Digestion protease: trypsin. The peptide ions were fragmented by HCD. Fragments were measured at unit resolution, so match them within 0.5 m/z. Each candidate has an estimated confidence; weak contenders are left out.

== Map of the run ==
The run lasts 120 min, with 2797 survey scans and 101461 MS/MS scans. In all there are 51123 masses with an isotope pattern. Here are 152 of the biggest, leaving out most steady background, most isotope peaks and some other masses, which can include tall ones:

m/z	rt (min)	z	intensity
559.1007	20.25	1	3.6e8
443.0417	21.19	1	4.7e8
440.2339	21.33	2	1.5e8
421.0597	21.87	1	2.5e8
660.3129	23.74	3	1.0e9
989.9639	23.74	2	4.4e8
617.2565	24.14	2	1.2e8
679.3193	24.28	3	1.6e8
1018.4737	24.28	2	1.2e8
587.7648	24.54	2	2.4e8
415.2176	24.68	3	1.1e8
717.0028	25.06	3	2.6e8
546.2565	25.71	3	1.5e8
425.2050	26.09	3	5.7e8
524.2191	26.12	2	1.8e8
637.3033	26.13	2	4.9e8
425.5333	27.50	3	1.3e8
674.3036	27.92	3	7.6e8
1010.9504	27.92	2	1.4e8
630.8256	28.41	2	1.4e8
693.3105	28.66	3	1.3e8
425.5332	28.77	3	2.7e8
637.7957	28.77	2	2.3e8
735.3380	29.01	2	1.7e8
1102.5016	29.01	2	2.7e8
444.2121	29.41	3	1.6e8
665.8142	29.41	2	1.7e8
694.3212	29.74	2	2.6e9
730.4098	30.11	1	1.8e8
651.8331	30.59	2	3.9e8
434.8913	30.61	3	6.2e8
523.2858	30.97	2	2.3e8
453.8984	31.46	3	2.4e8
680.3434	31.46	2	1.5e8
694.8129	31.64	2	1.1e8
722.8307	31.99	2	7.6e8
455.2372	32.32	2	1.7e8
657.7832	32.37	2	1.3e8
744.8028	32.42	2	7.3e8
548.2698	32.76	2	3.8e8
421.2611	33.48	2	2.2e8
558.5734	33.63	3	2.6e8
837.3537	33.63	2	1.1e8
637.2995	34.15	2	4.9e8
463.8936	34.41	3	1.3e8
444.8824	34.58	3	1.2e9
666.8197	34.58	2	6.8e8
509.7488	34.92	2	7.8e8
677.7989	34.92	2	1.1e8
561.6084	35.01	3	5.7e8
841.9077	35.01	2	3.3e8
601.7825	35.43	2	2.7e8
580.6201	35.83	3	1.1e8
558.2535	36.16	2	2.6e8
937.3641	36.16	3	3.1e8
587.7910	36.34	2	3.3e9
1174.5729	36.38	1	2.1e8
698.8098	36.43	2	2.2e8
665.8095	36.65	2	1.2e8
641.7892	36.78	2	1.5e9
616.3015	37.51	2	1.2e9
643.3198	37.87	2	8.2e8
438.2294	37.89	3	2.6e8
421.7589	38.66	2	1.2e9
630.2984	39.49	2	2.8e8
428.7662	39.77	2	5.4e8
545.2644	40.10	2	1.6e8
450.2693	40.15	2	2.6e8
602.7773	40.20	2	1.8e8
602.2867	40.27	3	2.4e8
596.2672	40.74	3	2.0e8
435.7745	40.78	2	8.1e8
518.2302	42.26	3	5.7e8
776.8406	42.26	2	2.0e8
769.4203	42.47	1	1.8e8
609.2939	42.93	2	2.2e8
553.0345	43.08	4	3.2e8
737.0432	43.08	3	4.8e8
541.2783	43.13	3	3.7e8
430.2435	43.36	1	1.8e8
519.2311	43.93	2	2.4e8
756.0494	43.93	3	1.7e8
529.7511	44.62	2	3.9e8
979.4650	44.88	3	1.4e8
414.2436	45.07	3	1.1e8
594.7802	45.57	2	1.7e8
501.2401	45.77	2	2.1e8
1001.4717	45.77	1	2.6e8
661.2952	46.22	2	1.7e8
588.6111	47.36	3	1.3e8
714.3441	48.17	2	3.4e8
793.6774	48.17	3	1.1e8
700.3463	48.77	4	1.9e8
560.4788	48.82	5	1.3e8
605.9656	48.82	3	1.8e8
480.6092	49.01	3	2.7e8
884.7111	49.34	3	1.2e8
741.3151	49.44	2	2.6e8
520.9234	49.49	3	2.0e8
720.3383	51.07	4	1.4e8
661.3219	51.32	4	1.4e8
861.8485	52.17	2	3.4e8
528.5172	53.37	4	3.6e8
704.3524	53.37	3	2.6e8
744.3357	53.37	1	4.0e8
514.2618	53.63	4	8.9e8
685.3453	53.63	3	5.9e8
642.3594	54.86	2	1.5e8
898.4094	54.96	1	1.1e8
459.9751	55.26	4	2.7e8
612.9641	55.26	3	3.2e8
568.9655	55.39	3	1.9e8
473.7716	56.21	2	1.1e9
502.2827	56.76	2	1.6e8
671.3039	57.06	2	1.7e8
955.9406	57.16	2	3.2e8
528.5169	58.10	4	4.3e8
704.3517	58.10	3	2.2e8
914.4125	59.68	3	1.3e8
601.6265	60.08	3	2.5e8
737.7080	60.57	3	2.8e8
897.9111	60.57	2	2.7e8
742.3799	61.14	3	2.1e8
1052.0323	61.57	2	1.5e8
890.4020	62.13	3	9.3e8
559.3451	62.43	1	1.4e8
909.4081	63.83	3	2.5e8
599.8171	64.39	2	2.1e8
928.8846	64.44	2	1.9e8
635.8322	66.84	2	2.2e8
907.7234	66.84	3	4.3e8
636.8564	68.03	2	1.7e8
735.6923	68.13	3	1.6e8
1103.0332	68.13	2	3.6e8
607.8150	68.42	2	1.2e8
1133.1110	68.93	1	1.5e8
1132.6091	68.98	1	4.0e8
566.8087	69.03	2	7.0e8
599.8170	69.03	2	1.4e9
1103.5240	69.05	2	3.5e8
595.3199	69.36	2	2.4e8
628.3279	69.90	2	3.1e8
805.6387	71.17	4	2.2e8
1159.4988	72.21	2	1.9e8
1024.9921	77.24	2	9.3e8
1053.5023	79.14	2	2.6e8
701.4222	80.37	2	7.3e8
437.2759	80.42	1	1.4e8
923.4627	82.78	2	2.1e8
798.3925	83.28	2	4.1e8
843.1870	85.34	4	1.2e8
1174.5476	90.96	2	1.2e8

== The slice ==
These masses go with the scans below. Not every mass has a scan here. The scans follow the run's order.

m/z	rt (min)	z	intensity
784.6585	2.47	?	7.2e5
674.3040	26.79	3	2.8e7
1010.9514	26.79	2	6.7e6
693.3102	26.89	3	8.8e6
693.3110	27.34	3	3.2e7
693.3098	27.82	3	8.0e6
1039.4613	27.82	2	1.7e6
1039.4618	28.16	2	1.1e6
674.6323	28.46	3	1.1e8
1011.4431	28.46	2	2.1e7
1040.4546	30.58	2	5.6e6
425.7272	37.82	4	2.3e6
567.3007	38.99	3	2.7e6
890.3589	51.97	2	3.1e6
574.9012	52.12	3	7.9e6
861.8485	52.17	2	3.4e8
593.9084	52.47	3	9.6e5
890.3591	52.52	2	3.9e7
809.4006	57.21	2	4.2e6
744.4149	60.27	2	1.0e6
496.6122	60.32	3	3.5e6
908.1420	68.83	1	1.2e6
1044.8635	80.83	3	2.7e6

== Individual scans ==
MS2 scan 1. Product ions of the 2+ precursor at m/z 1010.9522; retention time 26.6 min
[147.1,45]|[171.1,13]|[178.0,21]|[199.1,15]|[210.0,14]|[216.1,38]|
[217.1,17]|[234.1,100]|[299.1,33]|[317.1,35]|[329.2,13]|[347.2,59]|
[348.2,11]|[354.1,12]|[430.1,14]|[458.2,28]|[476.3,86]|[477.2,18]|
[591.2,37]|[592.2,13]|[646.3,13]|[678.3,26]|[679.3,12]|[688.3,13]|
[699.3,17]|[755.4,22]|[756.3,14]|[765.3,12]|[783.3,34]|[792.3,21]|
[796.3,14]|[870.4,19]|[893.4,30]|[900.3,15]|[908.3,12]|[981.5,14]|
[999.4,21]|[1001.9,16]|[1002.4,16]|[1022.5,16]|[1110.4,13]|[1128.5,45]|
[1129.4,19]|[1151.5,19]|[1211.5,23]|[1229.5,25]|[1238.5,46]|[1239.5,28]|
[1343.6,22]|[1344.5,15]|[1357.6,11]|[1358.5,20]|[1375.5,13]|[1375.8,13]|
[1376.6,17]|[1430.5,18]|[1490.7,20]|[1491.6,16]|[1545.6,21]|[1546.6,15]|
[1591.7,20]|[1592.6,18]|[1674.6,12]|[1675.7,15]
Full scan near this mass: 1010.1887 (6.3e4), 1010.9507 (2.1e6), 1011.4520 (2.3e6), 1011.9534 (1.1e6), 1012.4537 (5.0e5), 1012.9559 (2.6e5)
Annotated peaks: 147.1 [y1], 234.1 [y2], 347.2 [y3], 476.3 [y4], 591.2 [y5], 678.3 [y6], 792.3 [y7], 893.4 [y8], 1022.5 [y9], 1151.5 [y10], 1238.5 [y11], 1375.5 [y12], 688.3 [y12^2], 1490.7 [y13], 1591.7 [y14], 796.3 [y14^2], 317.1 [b3], 430.1 [b4], 646.3 [b6], 783.3 [b7], 870.4 [b8], 999.4 [b9], 1128.5 [b10], 1229.5 [b11], 1343.6 [b12], 1430.5 [b13], 1545.6 [b14], 1674.6 [b15], 216.1 [y2-H2O], 329.2 [y3-H2O], 458.2 [y4-H2O], 1357.6 [y12-H2O], 171.1 [b2-H2O], 299.1 [b3-H2O], 765.3 [b7-H2O], 981.5 [b9-H2O], 1110.4 [b10-H2O], 1211.5 [b11-H2O], 755.4 [a7], 1001.9 [precursor-H2O^2], 477.2 [y4 iso1], 592.2 [y5 iso1], 679.3 [y6 iso1], 1129.4 [b10 iso1], 1239.5 [y11 iso1], 1344.5 [b12 iso1], 1491.6 [y13 iso1], 1546.6 [b14 iso1], 1592.6 [y14 iso1], 1675.7 [b15 iso1]
ID: TSQLTDHSEETNSDELSK
Assignment confidence: 99%

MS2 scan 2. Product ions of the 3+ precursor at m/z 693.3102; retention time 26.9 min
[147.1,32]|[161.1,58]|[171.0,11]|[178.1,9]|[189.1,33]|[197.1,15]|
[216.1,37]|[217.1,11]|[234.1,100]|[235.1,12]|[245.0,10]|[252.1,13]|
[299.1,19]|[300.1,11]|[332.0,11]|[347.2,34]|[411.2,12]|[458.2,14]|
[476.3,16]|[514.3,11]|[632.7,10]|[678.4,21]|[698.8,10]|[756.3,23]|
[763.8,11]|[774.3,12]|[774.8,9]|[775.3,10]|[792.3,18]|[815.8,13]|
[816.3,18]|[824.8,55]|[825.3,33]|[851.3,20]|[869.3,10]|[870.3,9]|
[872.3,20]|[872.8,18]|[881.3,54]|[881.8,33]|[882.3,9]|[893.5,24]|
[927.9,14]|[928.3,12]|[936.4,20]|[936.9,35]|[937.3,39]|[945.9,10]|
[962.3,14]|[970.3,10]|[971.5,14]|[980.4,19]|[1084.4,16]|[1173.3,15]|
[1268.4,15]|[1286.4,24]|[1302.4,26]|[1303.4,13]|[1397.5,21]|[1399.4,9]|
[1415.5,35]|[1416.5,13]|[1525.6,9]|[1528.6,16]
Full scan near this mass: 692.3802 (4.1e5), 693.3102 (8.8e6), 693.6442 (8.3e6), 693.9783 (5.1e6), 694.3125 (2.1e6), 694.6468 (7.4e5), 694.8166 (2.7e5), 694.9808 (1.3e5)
Annotated peaks: 147.1 [y1], 234.1 [y2], 347.2 [y3], 476.3 [y4], 678.4 [y6], 792.3 [y7], 893.5 [y8], 774.8 [y13^2], 824.8 [y14^2], 881.3 [y15^2], 945.9 [y16^2], 189.1 [b2], 1286.4 [b11], 458.2 [y4-H2O], 1415.5 [y12-NH3], 936.4 [y16-H2O^2], 171.0 [b2-H2O], 299.1 [b3-H2O], 514.3 [b5-NH3], 161.1 [a2], 216.1 [y2-H2O or b4^2], 1416.5 [y12-NH3 iso1]
ID: TSQLTDHSE(cam)ETNSDELSK
Assignment confidence: 20%
Close rivals: TSQLTDH(cam)SEETNSDELSK (20%); TSQLTDHSEE(cam)TNSDELSK (20%); TSQLTD(cam)HSEETNSDELSK (10%)

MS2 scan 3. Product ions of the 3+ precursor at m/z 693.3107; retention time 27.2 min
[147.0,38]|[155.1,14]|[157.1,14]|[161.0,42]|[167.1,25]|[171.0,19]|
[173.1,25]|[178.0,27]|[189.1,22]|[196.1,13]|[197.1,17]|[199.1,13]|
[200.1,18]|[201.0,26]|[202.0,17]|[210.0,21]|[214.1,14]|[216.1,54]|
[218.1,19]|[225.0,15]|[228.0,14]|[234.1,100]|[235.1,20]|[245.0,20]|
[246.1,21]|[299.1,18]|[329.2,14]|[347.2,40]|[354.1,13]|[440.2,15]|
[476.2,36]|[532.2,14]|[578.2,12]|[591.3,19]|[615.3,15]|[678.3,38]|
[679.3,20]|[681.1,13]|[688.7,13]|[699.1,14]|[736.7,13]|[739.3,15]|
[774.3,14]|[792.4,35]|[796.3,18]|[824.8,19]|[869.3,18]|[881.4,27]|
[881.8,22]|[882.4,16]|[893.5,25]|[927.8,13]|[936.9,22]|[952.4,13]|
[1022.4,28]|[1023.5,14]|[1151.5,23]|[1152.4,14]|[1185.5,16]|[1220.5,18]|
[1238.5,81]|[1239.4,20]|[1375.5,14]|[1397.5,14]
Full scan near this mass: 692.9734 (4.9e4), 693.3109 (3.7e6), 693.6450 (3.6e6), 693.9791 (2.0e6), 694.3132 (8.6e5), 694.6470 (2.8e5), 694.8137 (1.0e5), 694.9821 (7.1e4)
Annotated peaks: 147.0 [y1], 234.1 [y2], 347.2 [y3], 476.2 [y4], 591.3 [y5], 678.3 [y6], 792.4 [y7], 893.5 [y8], 1022.4 [y9], 1151.5 [y10], 1238.5 [y11], 824.8 [y14^2], 881.4 [y15^2], 189.1 [b2], 1185.5 [b10], 329.2 [y3-H2O], 1220.5 [y11-H2O], 171.0 [b2-H2O], 299.1 [b3-H2O], 161.0 [a2], 216.1 [y2-H2O or b4^2], 774.3 [y13^2 or y7-H2O], 679.3 [y6 iso1], 1023.5 [y9 iso1], 1152.4 [y10 iso1], 1239.4 [y11 iso1]
ID: TSQLTDH(cam)SEETNSDELSK
Assignment confidence: 40%
Close rivals: TSQLTD(cam)HSEETNSDELSK (30%)

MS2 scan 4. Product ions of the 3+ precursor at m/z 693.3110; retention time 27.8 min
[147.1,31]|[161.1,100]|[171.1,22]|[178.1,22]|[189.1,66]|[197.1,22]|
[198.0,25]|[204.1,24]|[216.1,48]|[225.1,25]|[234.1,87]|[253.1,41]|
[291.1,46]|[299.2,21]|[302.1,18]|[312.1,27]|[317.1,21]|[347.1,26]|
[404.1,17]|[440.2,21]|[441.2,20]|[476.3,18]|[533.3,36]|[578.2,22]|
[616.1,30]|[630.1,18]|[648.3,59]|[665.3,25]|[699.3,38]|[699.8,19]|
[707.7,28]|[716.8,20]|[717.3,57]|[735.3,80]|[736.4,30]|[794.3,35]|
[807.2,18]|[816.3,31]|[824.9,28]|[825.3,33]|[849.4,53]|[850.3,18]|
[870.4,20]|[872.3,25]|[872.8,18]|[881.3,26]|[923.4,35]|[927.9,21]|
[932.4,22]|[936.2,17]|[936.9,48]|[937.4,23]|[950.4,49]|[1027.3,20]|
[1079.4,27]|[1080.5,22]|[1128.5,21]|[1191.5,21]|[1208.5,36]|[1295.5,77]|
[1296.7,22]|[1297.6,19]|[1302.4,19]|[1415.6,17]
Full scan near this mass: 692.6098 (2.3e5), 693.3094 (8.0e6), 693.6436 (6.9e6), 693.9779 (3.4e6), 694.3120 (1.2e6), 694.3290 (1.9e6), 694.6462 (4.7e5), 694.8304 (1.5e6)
Annotated peaks: 147.1 [y1], 234.1 [y2], 347.1 [y3], 533.3 [y4], 648.3 [y5], 735.3 [y6], 849.4 [y7], 950.4 [y8], 1079.4 [y9], 1208.5 [y10], 1295.5 [y11], 717.3 [y12^2], 825.3 [y14^2], 881.3 [y15^2], 189.1 [b2], 317.1 [b3], 870.4 [b8], 1128.5 [b10], 923.4 [b16^2], 932.4 [y8-H2O], 1191.5 [y10-NH3], 1415.6 [y12-NH3], 872.3 [y15-H2O^2], 171.1 [b2-H2O], 299.2 [b3-H2O], 161.1 [a2], 736.4 [y6 iso1], 850.3 [y7 iso1], 1080.5 [y9 iso1], 1296.7 [y11 iso1]
ID: TSQLTDHSEETNSDE(cam)LSK
Assignment confidence: 45%
Close rivals: TSQLTDHSEETNSD(cam)ELSK (30%)

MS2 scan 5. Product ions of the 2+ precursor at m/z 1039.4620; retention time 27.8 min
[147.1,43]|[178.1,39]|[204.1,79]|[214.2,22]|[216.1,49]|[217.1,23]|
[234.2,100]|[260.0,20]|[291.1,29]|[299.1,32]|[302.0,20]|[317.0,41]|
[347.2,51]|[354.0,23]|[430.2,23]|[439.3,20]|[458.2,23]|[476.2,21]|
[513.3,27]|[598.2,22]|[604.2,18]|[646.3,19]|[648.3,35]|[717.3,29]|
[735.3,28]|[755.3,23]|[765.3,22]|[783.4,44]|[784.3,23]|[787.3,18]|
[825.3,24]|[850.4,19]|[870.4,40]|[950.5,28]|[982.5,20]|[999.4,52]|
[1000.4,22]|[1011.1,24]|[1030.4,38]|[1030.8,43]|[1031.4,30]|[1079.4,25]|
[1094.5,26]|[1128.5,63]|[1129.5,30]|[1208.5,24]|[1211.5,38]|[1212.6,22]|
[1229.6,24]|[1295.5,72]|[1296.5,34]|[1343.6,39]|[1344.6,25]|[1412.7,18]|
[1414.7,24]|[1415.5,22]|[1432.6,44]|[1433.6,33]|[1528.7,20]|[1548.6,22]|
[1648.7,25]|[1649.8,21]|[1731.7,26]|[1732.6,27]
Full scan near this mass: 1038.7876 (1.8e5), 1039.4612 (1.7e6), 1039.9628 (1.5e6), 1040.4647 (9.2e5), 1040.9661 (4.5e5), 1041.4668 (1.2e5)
Compared with scan 1, the neutral mass is about 57.02 Da heavier. Recurring here: scan 1's b9, b10, b11, b12, y1, y2, y3 and y4. Moved by the same mass: that scan's b15 to 1731.7, y5 to 648.3, y6 to 735.3, y8 to 950.5, y9 to 1079.4.
Annotated peaks: 147.1 [y1], 234.2 [y2], 347.2 [y3], 476.2 [y4], 648.3 [y5], 735.3 [y6], 950.5 [y8], 1079.4 [y9], 1208.5 [y10], 1295.5 [y11], 1432.6 [y12], 1648.7 [y14], 825.3 [y14^2], 317.0 [b3], 430.2 [b4], 646.3 [b6], 783.4 [b7], 870.4 [b8], 999.4 [b9], 1128.5 [b10], 1229.6 [b11], 1343.6 [b12], 1731.7 [b15], 216.1 [y2-H2O], 458.2 [y4-H2O], 1414.7 [y12-H2O], 299.1 [b3-H2O], 513.3 [b5-H2O], 982.5 [b9-NH3], 1211.5 [b11-H2O], 755.3 [a7], 717.3 [y6-H2O or y12^2], 765.3 [b7-H2O or y13-H2O^2], 1030.8 [precursor-H2O^2], 784.3 [b7 iso1], 1000.4 [b9 iso1], 1129.5 [b10 iso1], 1212.6 [b11-H2O iso1], 1296.5 [y11 iso1], 1344.6 [b12 iso1], 1415.5 [y12-H2O iso1], 1433.6 [y12 iso1], 1649.8 [y14 iso1], 1732.6 [b15 iso1]
ID: TSQLTDHSEETNSD(cam)ELSK
Assignment confidence: 75%

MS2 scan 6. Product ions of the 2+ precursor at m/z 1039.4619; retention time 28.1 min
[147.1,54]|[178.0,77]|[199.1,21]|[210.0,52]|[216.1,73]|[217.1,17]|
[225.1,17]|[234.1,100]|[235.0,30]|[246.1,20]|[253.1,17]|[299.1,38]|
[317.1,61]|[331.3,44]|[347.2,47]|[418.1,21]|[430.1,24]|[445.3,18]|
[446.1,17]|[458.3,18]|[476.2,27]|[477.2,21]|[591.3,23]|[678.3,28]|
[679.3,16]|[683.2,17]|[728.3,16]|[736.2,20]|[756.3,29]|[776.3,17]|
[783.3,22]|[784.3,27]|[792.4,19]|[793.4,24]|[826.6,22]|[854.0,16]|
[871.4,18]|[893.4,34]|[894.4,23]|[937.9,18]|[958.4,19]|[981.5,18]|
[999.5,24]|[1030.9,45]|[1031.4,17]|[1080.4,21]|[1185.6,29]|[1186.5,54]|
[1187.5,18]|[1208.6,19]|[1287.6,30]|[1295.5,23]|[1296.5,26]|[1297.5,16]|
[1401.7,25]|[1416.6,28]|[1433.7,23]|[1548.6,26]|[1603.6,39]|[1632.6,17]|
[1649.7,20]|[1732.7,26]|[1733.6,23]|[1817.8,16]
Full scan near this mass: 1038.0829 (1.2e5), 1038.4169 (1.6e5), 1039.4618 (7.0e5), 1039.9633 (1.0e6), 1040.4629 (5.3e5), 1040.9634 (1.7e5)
Against scan 1, this peptide measures about 57.02 Da heavier. Shared peaks include that scan's y1, y2, y3, y4, y5, y6, y7 and y8. Moved by the same mass: scan 1's b10 to 1185.6, y10 to 1208.6, y11 to 1295.5.
Annotated peaks: 147.1 [y1], 234.1 [y2], 347.2 [y3], 476.2 [y4], 591.3 [y5], 678.3 [y6], 792.4 [y7], 893.4 [y8], 1208.6 [y10], 1295.5 [y11], 317.1 [b3], 430.1 [b4], 783.3 [b7], 999.5 [b9], 1185.6 [b10], 216.1 [y2-H2O], 458.3 [y4-H2O], 299.1 [b3-H2O], 981.5 [b9-H2O], 1031.4 [precursor-NH3^2], 894.4 [y8 iso1]
ID: TSQLTDHSEE(cam)TNSDELSK
Assignment confidence: 70%

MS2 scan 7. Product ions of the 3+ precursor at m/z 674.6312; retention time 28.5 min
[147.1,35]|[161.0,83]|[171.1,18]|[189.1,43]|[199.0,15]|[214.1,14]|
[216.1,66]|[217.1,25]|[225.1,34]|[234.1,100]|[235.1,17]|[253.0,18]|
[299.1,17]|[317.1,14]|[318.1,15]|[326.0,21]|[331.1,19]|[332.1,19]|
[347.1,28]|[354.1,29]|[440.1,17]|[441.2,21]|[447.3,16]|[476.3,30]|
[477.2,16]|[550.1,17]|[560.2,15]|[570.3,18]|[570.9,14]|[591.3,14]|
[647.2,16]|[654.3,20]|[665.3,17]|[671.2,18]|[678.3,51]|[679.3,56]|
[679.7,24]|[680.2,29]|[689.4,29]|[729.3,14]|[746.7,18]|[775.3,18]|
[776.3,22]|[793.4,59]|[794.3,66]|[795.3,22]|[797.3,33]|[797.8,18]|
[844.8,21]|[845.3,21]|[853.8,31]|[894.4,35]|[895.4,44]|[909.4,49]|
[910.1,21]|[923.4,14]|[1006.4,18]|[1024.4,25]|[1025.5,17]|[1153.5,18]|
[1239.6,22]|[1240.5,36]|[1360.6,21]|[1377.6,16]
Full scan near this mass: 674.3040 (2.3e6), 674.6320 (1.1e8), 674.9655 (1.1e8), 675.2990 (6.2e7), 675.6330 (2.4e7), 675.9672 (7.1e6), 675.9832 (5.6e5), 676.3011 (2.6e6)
Compared with scan 1, the neutral mass is about 0.98 Da heavier. The peaks in common include scan 1's b3, y1, y2, y3, y4, y5 and y6.
Annotated peaks: 147.1 [y1], 234.1 [y2], 347.1 [y3], 476.3 [y4], 591.3 [y5], 678.3 [y6], 793.4 [y7], 894.4 [y8], 1239.6 [y11], 746.7 [y13^2], 797.3 [y14^2], 853.8 [y15^2], 189.1 [b2], 317.1 [b3], 775.3 [y7-H2O], 776.3 [y7-NH3], 1006.4 [y9-NH3], 679.7 [y12-H2O^2], 171.1 [b2-H2O], 299.1 [b3-H2O], 161.0 [a2], 216.1 [y2-H2O or b4^2]
ID: TSQLTDHSEETN(deam)SDELSK
Assignment confidence: 95%

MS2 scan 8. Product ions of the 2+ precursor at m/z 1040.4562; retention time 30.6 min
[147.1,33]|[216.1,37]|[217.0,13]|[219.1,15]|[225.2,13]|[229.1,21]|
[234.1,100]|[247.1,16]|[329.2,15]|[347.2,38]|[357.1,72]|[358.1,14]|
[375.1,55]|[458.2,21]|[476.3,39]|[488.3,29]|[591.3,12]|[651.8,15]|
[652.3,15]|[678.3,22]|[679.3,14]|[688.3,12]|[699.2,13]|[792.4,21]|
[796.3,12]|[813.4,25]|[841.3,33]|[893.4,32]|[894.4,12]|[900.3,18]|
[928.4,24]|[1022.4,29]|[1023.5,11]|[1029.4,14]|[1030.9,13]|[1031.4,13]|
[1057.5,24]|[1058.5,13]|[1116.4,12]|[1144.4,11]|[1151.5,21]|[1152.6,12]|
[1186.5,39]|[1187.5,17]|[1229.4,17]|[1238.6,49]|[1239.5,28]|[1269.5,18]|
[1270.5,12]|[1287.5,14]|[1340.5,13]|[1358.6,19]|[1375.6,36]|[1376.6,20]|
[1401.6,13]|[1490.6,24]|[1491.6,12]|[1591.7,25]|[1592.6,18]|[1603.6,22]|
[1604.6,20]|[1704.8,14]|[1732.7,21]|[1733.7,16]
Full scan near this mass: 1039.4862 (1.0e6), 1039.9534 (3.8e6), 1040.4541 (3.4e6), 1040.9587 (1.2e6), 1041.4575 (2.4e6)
Annotated peaks: 147.1 [y1], 375.1 [y3], 591.3 [y5], 678.3 [y6], 1057.5 [y9], 1186.5 [y10], 216.1 [b2], 329.2 [b3], 1023.5 [b9], 1287.5 [b11], 229.1 [y2-NH3], 1603.6 [y14-NH3], 1269.5 [b11-H2O], 894.4 [y8 or b8], 1031.4 [precursor-H2O^2], 1058.5 [y9 iso1], 1187.5 [y10 iso1], 1604.6 [y14-NH3 iso1]
ID: QSLMGTEFEYTDSESEVK
Assignment confidence: 98%

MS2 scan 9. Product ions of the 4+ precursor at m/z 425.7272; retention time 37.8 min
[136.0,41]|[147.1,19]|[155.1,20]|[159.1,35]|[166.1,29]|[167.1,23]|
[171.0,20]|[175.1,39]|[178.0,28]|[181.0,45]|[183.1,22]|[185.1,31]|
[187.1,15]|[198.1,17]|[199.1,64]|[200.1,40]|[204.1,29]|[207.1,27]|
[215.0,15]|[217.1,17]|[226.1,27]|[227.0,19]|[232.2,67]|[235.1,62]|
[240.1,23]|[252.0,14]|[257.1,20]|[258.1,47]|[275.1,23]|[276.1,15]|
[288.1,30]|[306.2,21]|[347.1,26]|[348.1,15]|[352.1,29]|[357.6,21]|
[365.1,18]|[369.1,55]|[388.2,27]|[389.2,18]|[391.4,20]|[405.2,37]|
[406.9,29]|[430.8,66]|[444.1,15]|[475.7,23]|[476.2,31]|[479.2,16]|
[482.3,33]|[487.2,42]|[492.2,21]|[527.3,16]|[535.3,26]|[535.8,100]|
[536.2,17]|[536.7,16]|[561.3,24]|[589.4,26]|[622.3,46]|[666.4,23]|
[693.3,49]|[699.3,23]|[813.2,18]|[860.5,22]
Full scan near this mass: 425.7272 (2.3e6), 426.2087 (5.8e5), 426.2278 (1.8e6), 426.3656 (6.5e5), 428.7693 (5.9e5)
Annotated peaks: 175.1 [y1], 232.2 [y2], 369.1 [y3], 185.1 [y3^2], 482.3 [y4], 860.5 [y7], 430.8 [y7^2], 487.2 [y8^2], 535.8 [y9^2], 226.1 [b2-H2O], 666.4 [y6 or b11^2]
ID: QDEEKPLH(cam)ALLHGR
Assignment confidence: 75%

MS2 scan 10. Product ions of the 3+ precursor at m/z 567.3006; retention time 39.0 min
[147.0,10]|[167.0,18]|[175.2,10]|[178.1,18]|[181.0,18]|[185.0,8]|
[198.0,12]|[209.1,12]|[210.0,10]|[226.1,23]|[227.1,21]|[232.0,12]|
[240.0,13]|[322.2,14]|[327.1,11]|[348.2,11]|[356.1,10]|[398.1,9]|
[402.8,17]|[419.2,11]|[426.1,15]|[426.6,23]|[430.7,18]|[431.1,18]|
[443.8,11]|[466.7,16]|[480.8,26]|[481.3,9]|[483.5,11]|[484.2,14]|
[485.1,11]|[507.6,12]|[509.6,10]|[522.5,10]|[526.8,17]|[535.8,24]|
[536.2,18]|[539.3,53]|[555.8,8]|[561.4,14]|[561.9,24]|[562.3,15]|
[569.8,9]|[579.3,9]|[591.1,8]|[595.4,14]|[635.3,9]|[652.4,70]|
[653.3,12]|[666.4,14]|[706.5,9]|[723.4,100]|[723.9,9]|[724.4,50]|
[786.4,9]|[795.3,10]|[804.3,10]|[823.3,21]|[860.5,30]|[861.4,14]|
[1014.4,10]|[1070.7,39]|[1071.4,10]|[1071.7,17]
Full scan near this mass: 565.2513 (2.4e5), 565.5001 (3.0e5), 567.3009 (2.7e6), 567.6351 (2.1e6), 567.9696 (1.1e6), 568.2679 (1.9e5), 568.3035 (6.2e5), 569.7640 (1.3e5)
Annotated peaks: 175.2 [y1], 232.0 [y2], 426.1 [y3], 539.3 [y4], 652.4 [y5], 723.4 [y6], 860.5 [y7], 430.7 [y7^2], 1070.7 [y9], 535.8 [y9^2], 786.4 [y13^2], 356.1 [b3-NH3], 484.2 [b4-H2O], 561.4 [precursor-H2O^3], 653.3 [y5 iso1], 861.4 [y7 iso1]
ID: QDEEKPLHALLH(cam)GR
Assignment confidence: 75%

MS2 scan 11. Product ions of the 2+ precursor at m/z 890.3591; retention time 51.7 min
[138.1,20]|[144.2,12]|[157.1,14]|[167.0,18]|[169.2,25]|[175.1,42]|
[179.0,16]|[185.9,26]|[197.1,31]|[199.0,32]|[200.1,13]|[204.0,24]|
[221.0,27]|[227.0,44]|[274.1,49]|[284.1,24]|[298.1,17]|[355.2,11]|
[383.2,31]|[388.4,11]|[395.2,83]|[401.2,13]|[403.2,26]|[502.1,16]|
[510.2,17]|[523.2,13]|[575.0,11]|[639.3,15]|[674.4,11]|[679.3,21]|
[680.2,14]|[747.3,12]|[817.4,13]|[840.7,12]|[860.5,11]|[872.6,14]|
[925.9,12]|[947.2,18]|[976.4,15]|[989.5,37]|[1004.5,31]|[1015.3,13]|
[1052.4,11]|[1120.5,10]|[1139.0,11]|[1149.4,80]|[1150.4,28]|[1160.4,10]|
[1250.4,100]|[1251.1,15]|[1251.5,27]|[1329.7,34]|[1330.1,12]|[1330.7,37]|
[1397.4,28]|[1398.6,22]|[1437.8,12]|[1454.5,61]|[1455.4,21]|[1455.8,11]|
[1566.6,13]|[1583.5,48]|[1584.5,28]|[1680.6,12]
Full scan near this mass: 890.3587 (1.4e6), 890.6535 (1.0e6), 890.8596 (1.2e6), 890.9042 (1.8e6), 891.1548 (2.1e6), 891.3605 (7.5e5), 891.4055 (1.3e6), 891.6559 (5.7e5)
Annotated peaks: 175.1 [y1], 395.2 [y3], 510.2 [y4], 817.4 [y6], 989.5 [y7], 1149.4 [y8], 1250.4 [y9], 1397.4 [y10], 1454.5 [y11], 1583.5 [y12], 1680.6 [y13], 840.7 [y13^2], 197.1 [b2], 383.2 [b4], 157.1 [y1-H2O], 639.3 [y5-H2O], 1566.6 [y12-NH3], 169.2 [a2], 298.1 [a3], 355.2 [a4], 1150.4 [y8 iso1], 1398.6 [y10 iso1], 1455.4 [y11 iso1], 1584.5 [y12 iso1]
ID: VPEGFTC(cam)D(cam)C(cam)FDGYR
Assignment confidence: 90%

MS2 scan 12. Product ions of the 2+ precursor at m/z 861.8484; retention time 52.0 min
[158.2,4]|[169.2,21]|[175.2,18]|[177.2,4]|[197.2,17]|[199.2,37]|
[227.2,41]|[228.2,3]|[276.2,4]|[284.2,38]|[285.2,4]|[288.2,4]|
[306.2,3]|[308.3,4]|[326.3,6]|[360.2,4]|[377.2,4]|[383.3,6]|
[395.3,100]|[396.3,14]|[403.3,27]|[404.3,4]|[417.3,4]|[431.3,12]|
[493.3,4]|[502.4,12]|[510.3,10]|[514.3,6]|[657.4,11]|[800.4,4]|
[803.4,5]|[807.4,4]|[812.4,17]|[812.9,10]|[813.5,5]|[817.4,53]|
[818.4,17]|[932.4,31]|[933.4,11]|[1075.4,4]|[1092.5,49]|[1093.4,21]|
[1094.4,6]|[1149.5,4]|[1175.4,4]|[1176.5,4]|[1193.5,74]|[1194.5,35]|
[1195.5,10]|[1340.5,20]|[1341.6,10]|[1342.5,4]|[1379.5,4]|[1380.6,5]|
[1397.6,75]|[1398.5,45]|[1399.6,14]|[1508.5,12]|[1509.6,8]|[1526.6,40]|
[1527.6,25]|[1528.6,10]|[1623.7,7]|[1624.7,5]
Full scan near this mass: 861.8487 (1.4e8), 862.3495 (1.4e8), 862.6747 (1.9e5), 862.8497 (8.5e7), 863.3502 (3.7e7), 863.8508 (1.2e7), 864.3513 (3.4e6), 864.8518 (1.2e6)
Against scan 11, the neutral mass is about 57.02 Da lighter. The peaks in common include scan 11's b2, b4, y1, y3, y4 and y6. Moved by the same mass: scan 11's y7 to 932.4, y8 to 1092.5, y9 to 1193.5, y10 to 1340.5, y11 to 1397.6.
Annotated peaks: 175.2 [y1], 395.3 [y3], 510.3 [y4], 657.4 [y5], 817.4 [y6], 932.4 [y7], 1092.5 [y8], 1193.5 [y9], 1340.5 [y10], 1397.6 [y11], 1526.6 [y12], 1623.7 [y13], 812.4 [y13^2], 197.2 [b2], 326.3 [b3], 383.3 [b4], 158.2 [y1-NH3], 377.2 [y3-H2O], 493.3 [y4-NH3], 800.4 [y6-NH3], 1075.4 [y8-NH3], 1175.4 [y9-H2O], 1176.5 [y9-NH3], 1379.5 [y11-H2O], 1380.6 [y11-NH3], 1508.5 [y12-H2O], 803.4 [y13-H2O^2], 308.3 [b3-H2O], 169.2 [a2], 502.4 [a5], 396.3 [y3 iso1], 818.4 [y6 iso1], 933.4 [y7 iso1], 1093.4 [y8 iso1], 1194.5 [y9 iso1], 1341.6 [y10 iso1], 1398.5 [y11 iso1], 1527.6 [y12 iso1], 1624.7 [y13 iso1]
ID: VPEGFTC(cam)DC(cam)FDGYR
Assignment confidence: 99%

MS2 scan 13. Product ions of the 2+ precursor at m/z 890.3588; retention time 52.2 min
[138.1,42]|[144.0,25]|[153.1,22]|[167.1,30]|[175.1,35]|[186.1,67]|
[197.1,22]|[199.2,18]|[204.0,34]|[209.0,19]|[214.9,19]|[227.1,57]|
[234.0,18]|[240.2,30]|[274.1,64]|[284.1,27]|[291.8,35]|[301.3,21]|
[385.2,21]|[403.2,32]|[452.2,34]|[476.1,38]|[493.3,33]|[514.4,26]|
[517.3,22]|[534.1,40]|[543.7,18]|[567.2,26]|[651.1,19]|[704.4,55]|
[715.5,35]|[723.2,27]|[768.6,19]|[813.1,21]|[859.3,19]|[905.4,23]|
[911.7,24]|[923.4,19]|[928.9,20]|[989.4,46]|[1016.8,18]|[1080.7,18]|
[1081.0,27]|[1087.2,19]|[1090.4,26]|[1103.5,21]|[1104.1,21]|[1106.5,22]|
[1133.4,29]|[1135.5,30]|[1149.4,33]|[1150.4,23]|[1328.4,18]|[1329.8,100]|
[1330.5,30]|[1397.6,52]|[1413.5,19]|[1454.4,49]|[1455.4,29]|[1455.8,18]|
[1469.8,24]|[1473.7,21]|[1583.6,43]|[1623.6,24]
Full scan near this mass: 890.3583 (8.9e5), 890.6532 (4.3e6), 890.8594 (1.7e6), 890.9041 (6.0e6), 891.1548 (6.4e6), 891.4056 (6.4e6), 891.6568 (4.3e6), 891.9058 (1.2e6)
Annotated peaks: -
ID: no peptide assigned

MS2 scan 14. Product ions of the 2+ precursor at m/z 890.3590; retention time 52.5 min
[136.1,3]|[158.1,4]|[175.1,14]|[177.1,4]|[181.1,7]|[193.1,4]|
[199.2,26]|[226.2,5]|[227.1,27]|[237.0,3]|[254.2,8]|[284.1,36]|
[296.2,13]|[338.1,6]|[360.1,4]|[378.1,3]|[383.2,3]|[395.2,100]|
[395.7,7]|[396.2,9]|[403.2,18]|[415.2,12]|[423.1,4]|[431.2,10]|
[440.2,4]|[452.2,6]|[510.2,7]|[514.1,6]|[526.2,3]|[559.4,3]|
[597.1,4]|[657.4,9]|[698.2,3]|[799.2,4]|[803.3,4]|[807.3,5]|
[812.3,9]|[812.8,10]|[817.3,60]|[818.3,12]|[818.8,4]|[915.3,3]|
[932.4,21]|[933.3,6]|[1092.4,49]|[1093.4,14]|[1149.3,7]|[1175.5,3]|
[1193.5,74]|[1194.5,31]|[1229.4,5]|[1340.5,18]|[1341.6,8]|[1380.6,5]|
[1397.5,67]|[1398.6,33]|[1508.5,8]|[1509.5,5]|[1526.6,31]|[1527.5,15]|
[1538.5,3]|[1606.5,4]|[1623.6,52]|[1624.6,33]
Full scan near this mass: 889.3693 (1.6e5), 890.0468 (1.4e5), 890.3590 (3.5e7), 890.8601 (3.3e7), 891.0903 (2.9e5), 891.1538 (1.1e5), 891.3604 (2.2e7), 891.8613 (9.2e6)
Same precursor as scan 11. A modification may sit on another residue here, which would move the fragments between the two sites. The peaks in common include that scan's y1, y3, y4 and y6.
Annotated peaks: 175.1 [y1], 338.1 [y2], 395.2 [y3], 510.2 [y4], 657.4 [y5], 817.3 [y6], 932.4 [y7], 1092.4 [y8], 1193.5 [y9], 1340.5 [y10], 1397.5 [y11], 1526.6 [y12], 1623.6 [y13], 812.8 [y13^2], 254.2 [b2], 383.2 [b3], 440.2 [b4], 158.1 [y1-NH3], 378.1 [y3-NH3], 915.3 [y7-NH3], 1175.5 [y9-H2O], 1380.6 [y11-NH3], 1508.5 [y12-H2O], 1606.5 [y13-NH3], 226.2 [a2], 559.4 [a5], 136.1 [imm Y], 818.3 [y6 iso1], 933.3 [y7 iso1], 1093.4 [y8 iso1], 1194.5 [y9 iso1], 1341.6 [y10 iso1], 1398.6 [y11 iso1], 1527.5 [y12 iso1], 1624.6 [y13 iso1]
ID: (cam)-VPEGFTC(cam)DC(cam)FDGYR
Assignment confidence: 75%

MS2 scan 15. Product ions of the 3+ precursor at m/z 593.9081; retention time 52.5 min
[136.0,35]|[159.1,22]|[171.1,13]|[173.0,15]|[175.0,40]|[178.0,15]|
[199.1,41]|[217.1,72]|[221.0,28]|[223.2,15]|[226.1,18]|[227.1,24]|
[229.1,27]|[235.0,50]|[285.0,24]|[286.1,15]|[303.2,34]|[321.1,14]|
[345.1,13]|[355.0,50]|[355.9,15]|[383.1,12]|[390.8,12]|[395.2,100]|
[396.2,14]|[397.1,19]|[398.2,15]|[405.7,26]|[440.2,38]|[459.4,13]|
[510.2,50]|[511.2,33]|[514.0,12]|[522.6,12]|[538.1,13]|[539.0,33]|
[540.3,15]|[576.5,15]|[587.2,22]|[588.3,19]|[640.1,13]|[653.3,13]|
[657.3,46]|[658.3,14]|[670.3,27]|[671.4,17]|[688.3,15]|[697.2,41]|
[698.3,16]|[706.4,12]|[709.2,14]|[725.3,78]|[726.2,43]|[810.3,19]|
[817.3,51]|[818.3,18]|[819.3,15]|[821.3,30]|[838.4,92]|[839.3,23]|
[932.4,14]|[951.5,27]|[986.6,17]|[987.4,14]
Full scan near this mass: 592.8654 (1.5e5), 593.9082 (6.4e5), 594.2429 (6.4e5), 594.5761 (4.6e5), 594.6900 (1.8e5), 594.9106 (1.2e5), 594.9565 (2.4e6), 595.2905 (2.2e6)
Same neutral mass as scan 11, at another charge. A modification may sit on another residue here, which would move the fragments between the two sites. Shared peaks include scan 11's y1, y3, y4 and y6.
Annotated peaks: 175.0 [y1], 395.2 [y3], 510.2 [y4], 657.3 [y5], 817.3 [y6], 932.4 [y7], 383.1 [b3], 440.2 [b4], 587.2 [b5], 688.3 [b6], 321.1 [y2-NH3], 670.3 [b6-H2O], 226.1 [a2], 136.0 [imm Y], 396.2 [y3 iso1], 658.3 [y5 iso1], 818.3 [y6 iso1]
ID: (cam)-VPEGFTC(cam)DC(cam)FDGYR
Assignment confidence: 75%

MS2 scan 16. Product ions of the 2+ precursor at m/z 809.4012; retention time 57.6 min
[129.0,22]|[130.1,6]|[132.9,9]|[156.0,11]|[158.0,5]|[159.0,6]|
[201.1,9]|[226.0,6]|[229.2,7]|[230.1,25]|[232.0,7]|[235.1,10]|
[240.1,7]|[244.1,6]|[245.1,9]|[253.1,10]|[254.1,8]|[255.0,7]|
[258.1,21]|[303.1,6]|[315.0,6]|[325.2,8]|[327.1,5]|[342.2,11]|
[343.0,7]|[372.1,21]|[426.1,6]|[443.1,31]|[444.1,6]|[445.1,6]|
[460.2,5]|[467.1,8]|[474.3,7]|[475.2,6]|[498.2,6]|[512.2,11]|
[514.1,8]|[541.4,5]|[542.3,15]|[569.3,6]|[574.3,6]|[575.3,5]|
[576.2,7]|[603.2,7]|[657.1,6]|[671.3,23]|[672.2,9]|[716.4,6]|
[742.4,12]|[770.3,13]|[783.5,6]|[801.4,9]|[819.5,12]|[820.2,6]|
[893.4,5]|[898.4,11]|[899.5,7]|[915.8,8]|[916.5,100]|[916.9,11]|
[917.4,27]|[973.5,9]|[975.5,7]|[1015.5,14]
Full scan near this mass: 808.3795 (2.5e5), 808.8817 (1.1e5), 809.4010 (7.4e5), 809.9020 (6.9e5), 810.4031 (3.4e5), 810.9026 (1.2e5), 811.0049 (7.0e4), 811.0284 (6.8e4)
Annotated peaks: 474.3 [y4], 819.5 [y7], 916.5 [y8], 1015.5 [y9], 129.0 [b1], 258.1 [b2], 372.1 [b3], 443.1 [b4], 603.2 [b5], 229.2 [y2-NH3], 898.4 [y8-H2O], 240.1 [b2-H2O], 426.1 [b4-NH3], 230.1 [a2], 444.1 [b4 iso1]
ID: (cam)-AENAC(cam)VPPFTVEVK
Assignment confidence: 60%
Close rivals: AE(cam)NAC(cam)VPPFTVEVK (30%)

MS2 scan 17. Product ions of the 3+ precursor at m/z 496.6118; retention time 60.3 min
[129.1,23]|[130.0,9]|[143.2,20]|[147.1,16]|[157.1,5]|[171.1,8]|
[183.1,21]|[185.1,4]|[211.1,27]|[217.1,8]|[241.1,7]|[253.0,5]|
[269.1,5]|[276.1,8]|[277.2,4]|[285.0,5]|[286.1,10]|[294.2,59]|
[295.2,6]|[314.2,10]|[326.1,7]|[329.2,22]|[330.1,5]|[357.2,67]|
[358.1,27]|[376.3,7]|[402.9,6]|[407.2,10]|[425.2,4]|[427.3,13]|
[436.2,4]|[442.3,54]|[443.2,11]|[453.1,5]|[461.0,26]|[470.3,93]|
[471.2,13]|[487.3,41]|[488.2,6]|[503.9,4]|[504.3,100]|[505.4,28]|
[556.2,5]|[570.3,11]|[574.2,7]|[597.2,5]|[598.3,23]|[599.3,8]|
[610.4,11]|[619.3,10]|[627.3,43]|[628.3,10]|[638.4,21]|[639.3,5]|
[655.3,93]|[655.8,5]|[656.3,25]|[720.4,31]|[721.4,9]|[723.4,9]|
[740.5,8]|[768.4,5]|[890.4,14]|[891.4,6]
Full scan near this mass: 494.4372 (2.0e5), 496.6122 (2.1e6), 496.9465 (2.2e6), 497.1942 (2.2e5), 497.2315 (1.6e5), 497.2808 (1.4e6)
Annotated peaks: 147.1 [y1], 294.2 [y2], 407.2 [y3], 504.3 [y4], 619.3 [y5], 720.4 [y6], 890.4 [y8], 286.1 [b2], 357.2 [b3], 470.3 [b4], 598.3 [b5], 655.3 [b6], 768.4 [b7], 276.1 [y2-H2O], 487.3 [y4-NH3], 269.1 [b2-NH3], 638.4 [b6-NH3], 329.2 [a3], 442.3 [a4], 129.1 [a1 or y1-H2O], 471.2 [b4 iso1], 488.2 [y4-NH3 iso1], 505.4 [y4 iso1], 599.3 [b5 iso1], 639.3 [b6-NH3 iso1], 721.4 [y6 iso1], 891.4 [y8 iso1]
ID: REALQGITDPLFK
Assignment confidence: 99%

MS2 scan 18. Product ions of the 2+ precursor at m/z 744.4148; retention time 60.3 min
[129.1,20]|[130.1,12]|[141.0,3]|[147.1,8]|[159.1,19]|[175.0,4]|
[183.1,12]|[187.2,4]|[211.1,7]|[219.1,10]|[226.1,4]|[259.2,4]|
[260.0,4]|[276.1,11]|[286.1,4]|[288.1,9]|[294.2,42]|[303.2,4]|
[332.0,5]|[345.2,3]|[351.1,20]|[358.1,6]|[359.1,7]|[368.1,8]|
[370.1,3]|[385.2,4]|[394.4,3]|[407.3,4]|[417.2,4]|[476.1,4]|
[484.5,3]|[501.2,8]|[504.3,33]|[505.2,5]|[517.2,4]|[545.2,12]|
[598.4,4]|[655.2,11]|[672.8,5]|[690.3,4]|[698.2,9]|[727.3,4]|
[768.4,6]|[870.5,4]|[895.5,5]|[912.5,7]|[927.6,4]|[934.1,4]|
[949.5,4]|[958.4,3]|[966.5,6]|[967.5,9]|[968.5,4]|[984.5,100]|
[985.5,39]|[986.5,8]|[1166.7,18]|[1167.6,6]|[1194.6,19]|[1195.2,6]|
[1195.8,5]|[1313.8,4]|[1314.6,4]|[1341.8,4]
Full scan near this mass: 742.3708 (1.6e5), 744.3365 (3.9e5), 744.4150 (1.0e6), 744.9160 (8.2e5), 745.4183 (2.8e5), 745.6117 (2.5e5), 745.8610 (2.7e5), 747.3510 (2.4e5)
Same neutral mass as scan 17, in a different charge state and at about the same time. The peaks in common include that scan's b2, b5, b6, b7, y1, y2, y3 and y4.
Annotated peaks: 147.1 [y1], 294.2 [y2], 407.3 [y3], 504.3 [y4], 286.1 [b2], 598.4 [b5], 655.2 [b6], 768.4 [b7], 984.5 [b9], 1194.6 [b11], 1341.8 [b12], 276.1 [y2-H2O], 966.5 [b9-H2O], 967.5 [b9-NH3], 1166.7 [a11], 129.1 [a1 or y1-H2O], 505.2 [y4 iso1], 968.5 [b9-NH3 iso1], 985.5 [b9 iso1]
ID: REALQGITDPLFK
Assignment confidence: 99%

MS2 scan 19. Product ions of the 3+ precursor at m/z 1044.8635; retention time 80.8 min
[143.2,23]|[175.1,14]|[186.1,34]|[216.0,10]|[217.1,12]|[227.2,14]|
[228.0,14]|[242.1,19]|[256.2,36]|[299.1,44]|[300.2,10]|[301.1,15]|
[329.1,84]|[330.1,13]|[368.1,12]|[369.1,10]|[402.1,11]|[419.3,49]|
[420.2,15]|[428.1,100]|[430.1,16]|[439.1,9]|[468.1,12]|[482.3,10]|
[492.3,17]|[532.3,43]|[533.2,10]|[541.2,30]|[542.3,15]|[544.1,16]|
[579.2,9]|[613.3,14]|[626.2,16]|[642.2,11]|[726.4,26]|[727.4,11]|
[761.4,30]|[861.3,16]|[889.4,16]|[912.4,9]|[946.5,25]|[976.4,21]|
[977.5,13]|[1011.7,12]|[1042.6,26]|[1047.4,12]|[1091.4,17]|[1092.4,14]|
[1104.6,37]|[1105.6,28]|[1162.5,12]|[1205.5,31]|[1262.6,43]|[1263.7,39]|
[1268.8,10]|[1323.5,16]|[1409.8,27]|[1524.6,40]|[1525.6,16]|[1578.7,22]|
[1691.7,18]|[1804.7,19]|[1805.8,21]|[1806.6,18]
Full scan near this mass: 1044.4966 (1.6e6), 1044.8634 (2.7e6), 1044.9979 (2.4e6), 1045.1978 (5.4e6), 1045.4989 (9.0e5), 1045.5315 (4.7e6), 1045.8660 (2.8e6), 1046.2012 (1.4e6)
Annotated peaks: 175.1 [y1], 419.3 [y3], 532.3 [y4], 761.4 [y7], 889.4 [y8], 946.5 [y9], 1047.4 [y10], 1104.6 [y11], 1205.5 [y12], 1262.6 [y13], 1409.8 [y14], 1524.6 [y15], 186.1 [b2], 299.1 [b3], 1042.6 [b10], 1268.8 [b12], 482.3 [b5-NH3], 726.4 [b7-NH3], 420.2 [y3 iso1], 533.2 [y4 iso1], 727.4 [b7-NH3 iso1], 1105.6 [y11 iso1], 1263.7 [y13 iso1], 1525.6 [y15 iso1]
ID: ANLLSPFGKNPELQVDFGTGTGQGGDIPFR
Assignment confidence: 85%

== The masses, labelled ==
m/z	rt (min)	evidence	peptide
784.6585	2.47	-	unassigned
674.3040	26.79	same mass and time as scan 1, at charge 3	TSQLTDHSEETNSDELSK
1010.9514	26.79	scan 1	TSQLTDHSEETNSDELSK
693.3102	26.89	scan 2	TSQLTDHSE(cam)ETNSDELSK (only a guess)
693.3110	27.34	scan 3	TSQLTDH(cam)SEETNSDELSK (only a guess)
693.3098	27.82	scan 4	TSQLTDHSEETNSDE(cam)LSK (only a guess)
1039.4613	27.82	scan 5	TSQLTDHSEETNSD(cam)ELSK (uncertain)
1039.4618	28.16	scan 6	TSQLTDHSEE(cam)TNSDELSK (uncertain)
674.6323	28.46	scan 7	TSQLTDHSEETN(deam)SDELSK
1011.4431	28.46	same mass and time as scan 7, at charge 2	TSQLTDHSEETN(deam)SDELSK
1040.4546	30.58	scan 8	QSLMGTEFEYTDSESEVK
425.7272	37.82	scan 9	QDEEKPLH(cam)ALLHGR (uncertain)
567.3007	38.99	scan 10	QDEEKPLHALLH(cam)GR (uncertain)
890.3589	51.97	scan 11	VPEGFTC(cam)D(cam)C(cam)FDGYR
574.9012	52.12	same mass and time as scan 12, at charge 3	VPEGFTC(cam)DC(cam)FDGYR
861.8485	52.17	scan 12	VPEGFTC(cam)DC(cam)FDGYR
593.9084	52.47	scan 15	(cam)-VPEGFTC(cam)DC(cam)FDGYR (uncertain)
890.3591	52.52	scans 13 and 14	(cam)-VPEGFTC(cam)DC(cam)FDGYR (uncertain)
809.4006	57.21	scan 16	(cam)-AENAC(cam)VPPFTVEVK (site uncertain)
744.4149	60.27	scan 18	REALQGITDPLFK
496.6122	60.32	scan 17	REALQGITDPLFK
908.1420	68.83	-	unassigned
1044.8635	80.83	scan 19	ANLLSPFGKNPELQVDFGTGTGQGGDIPFR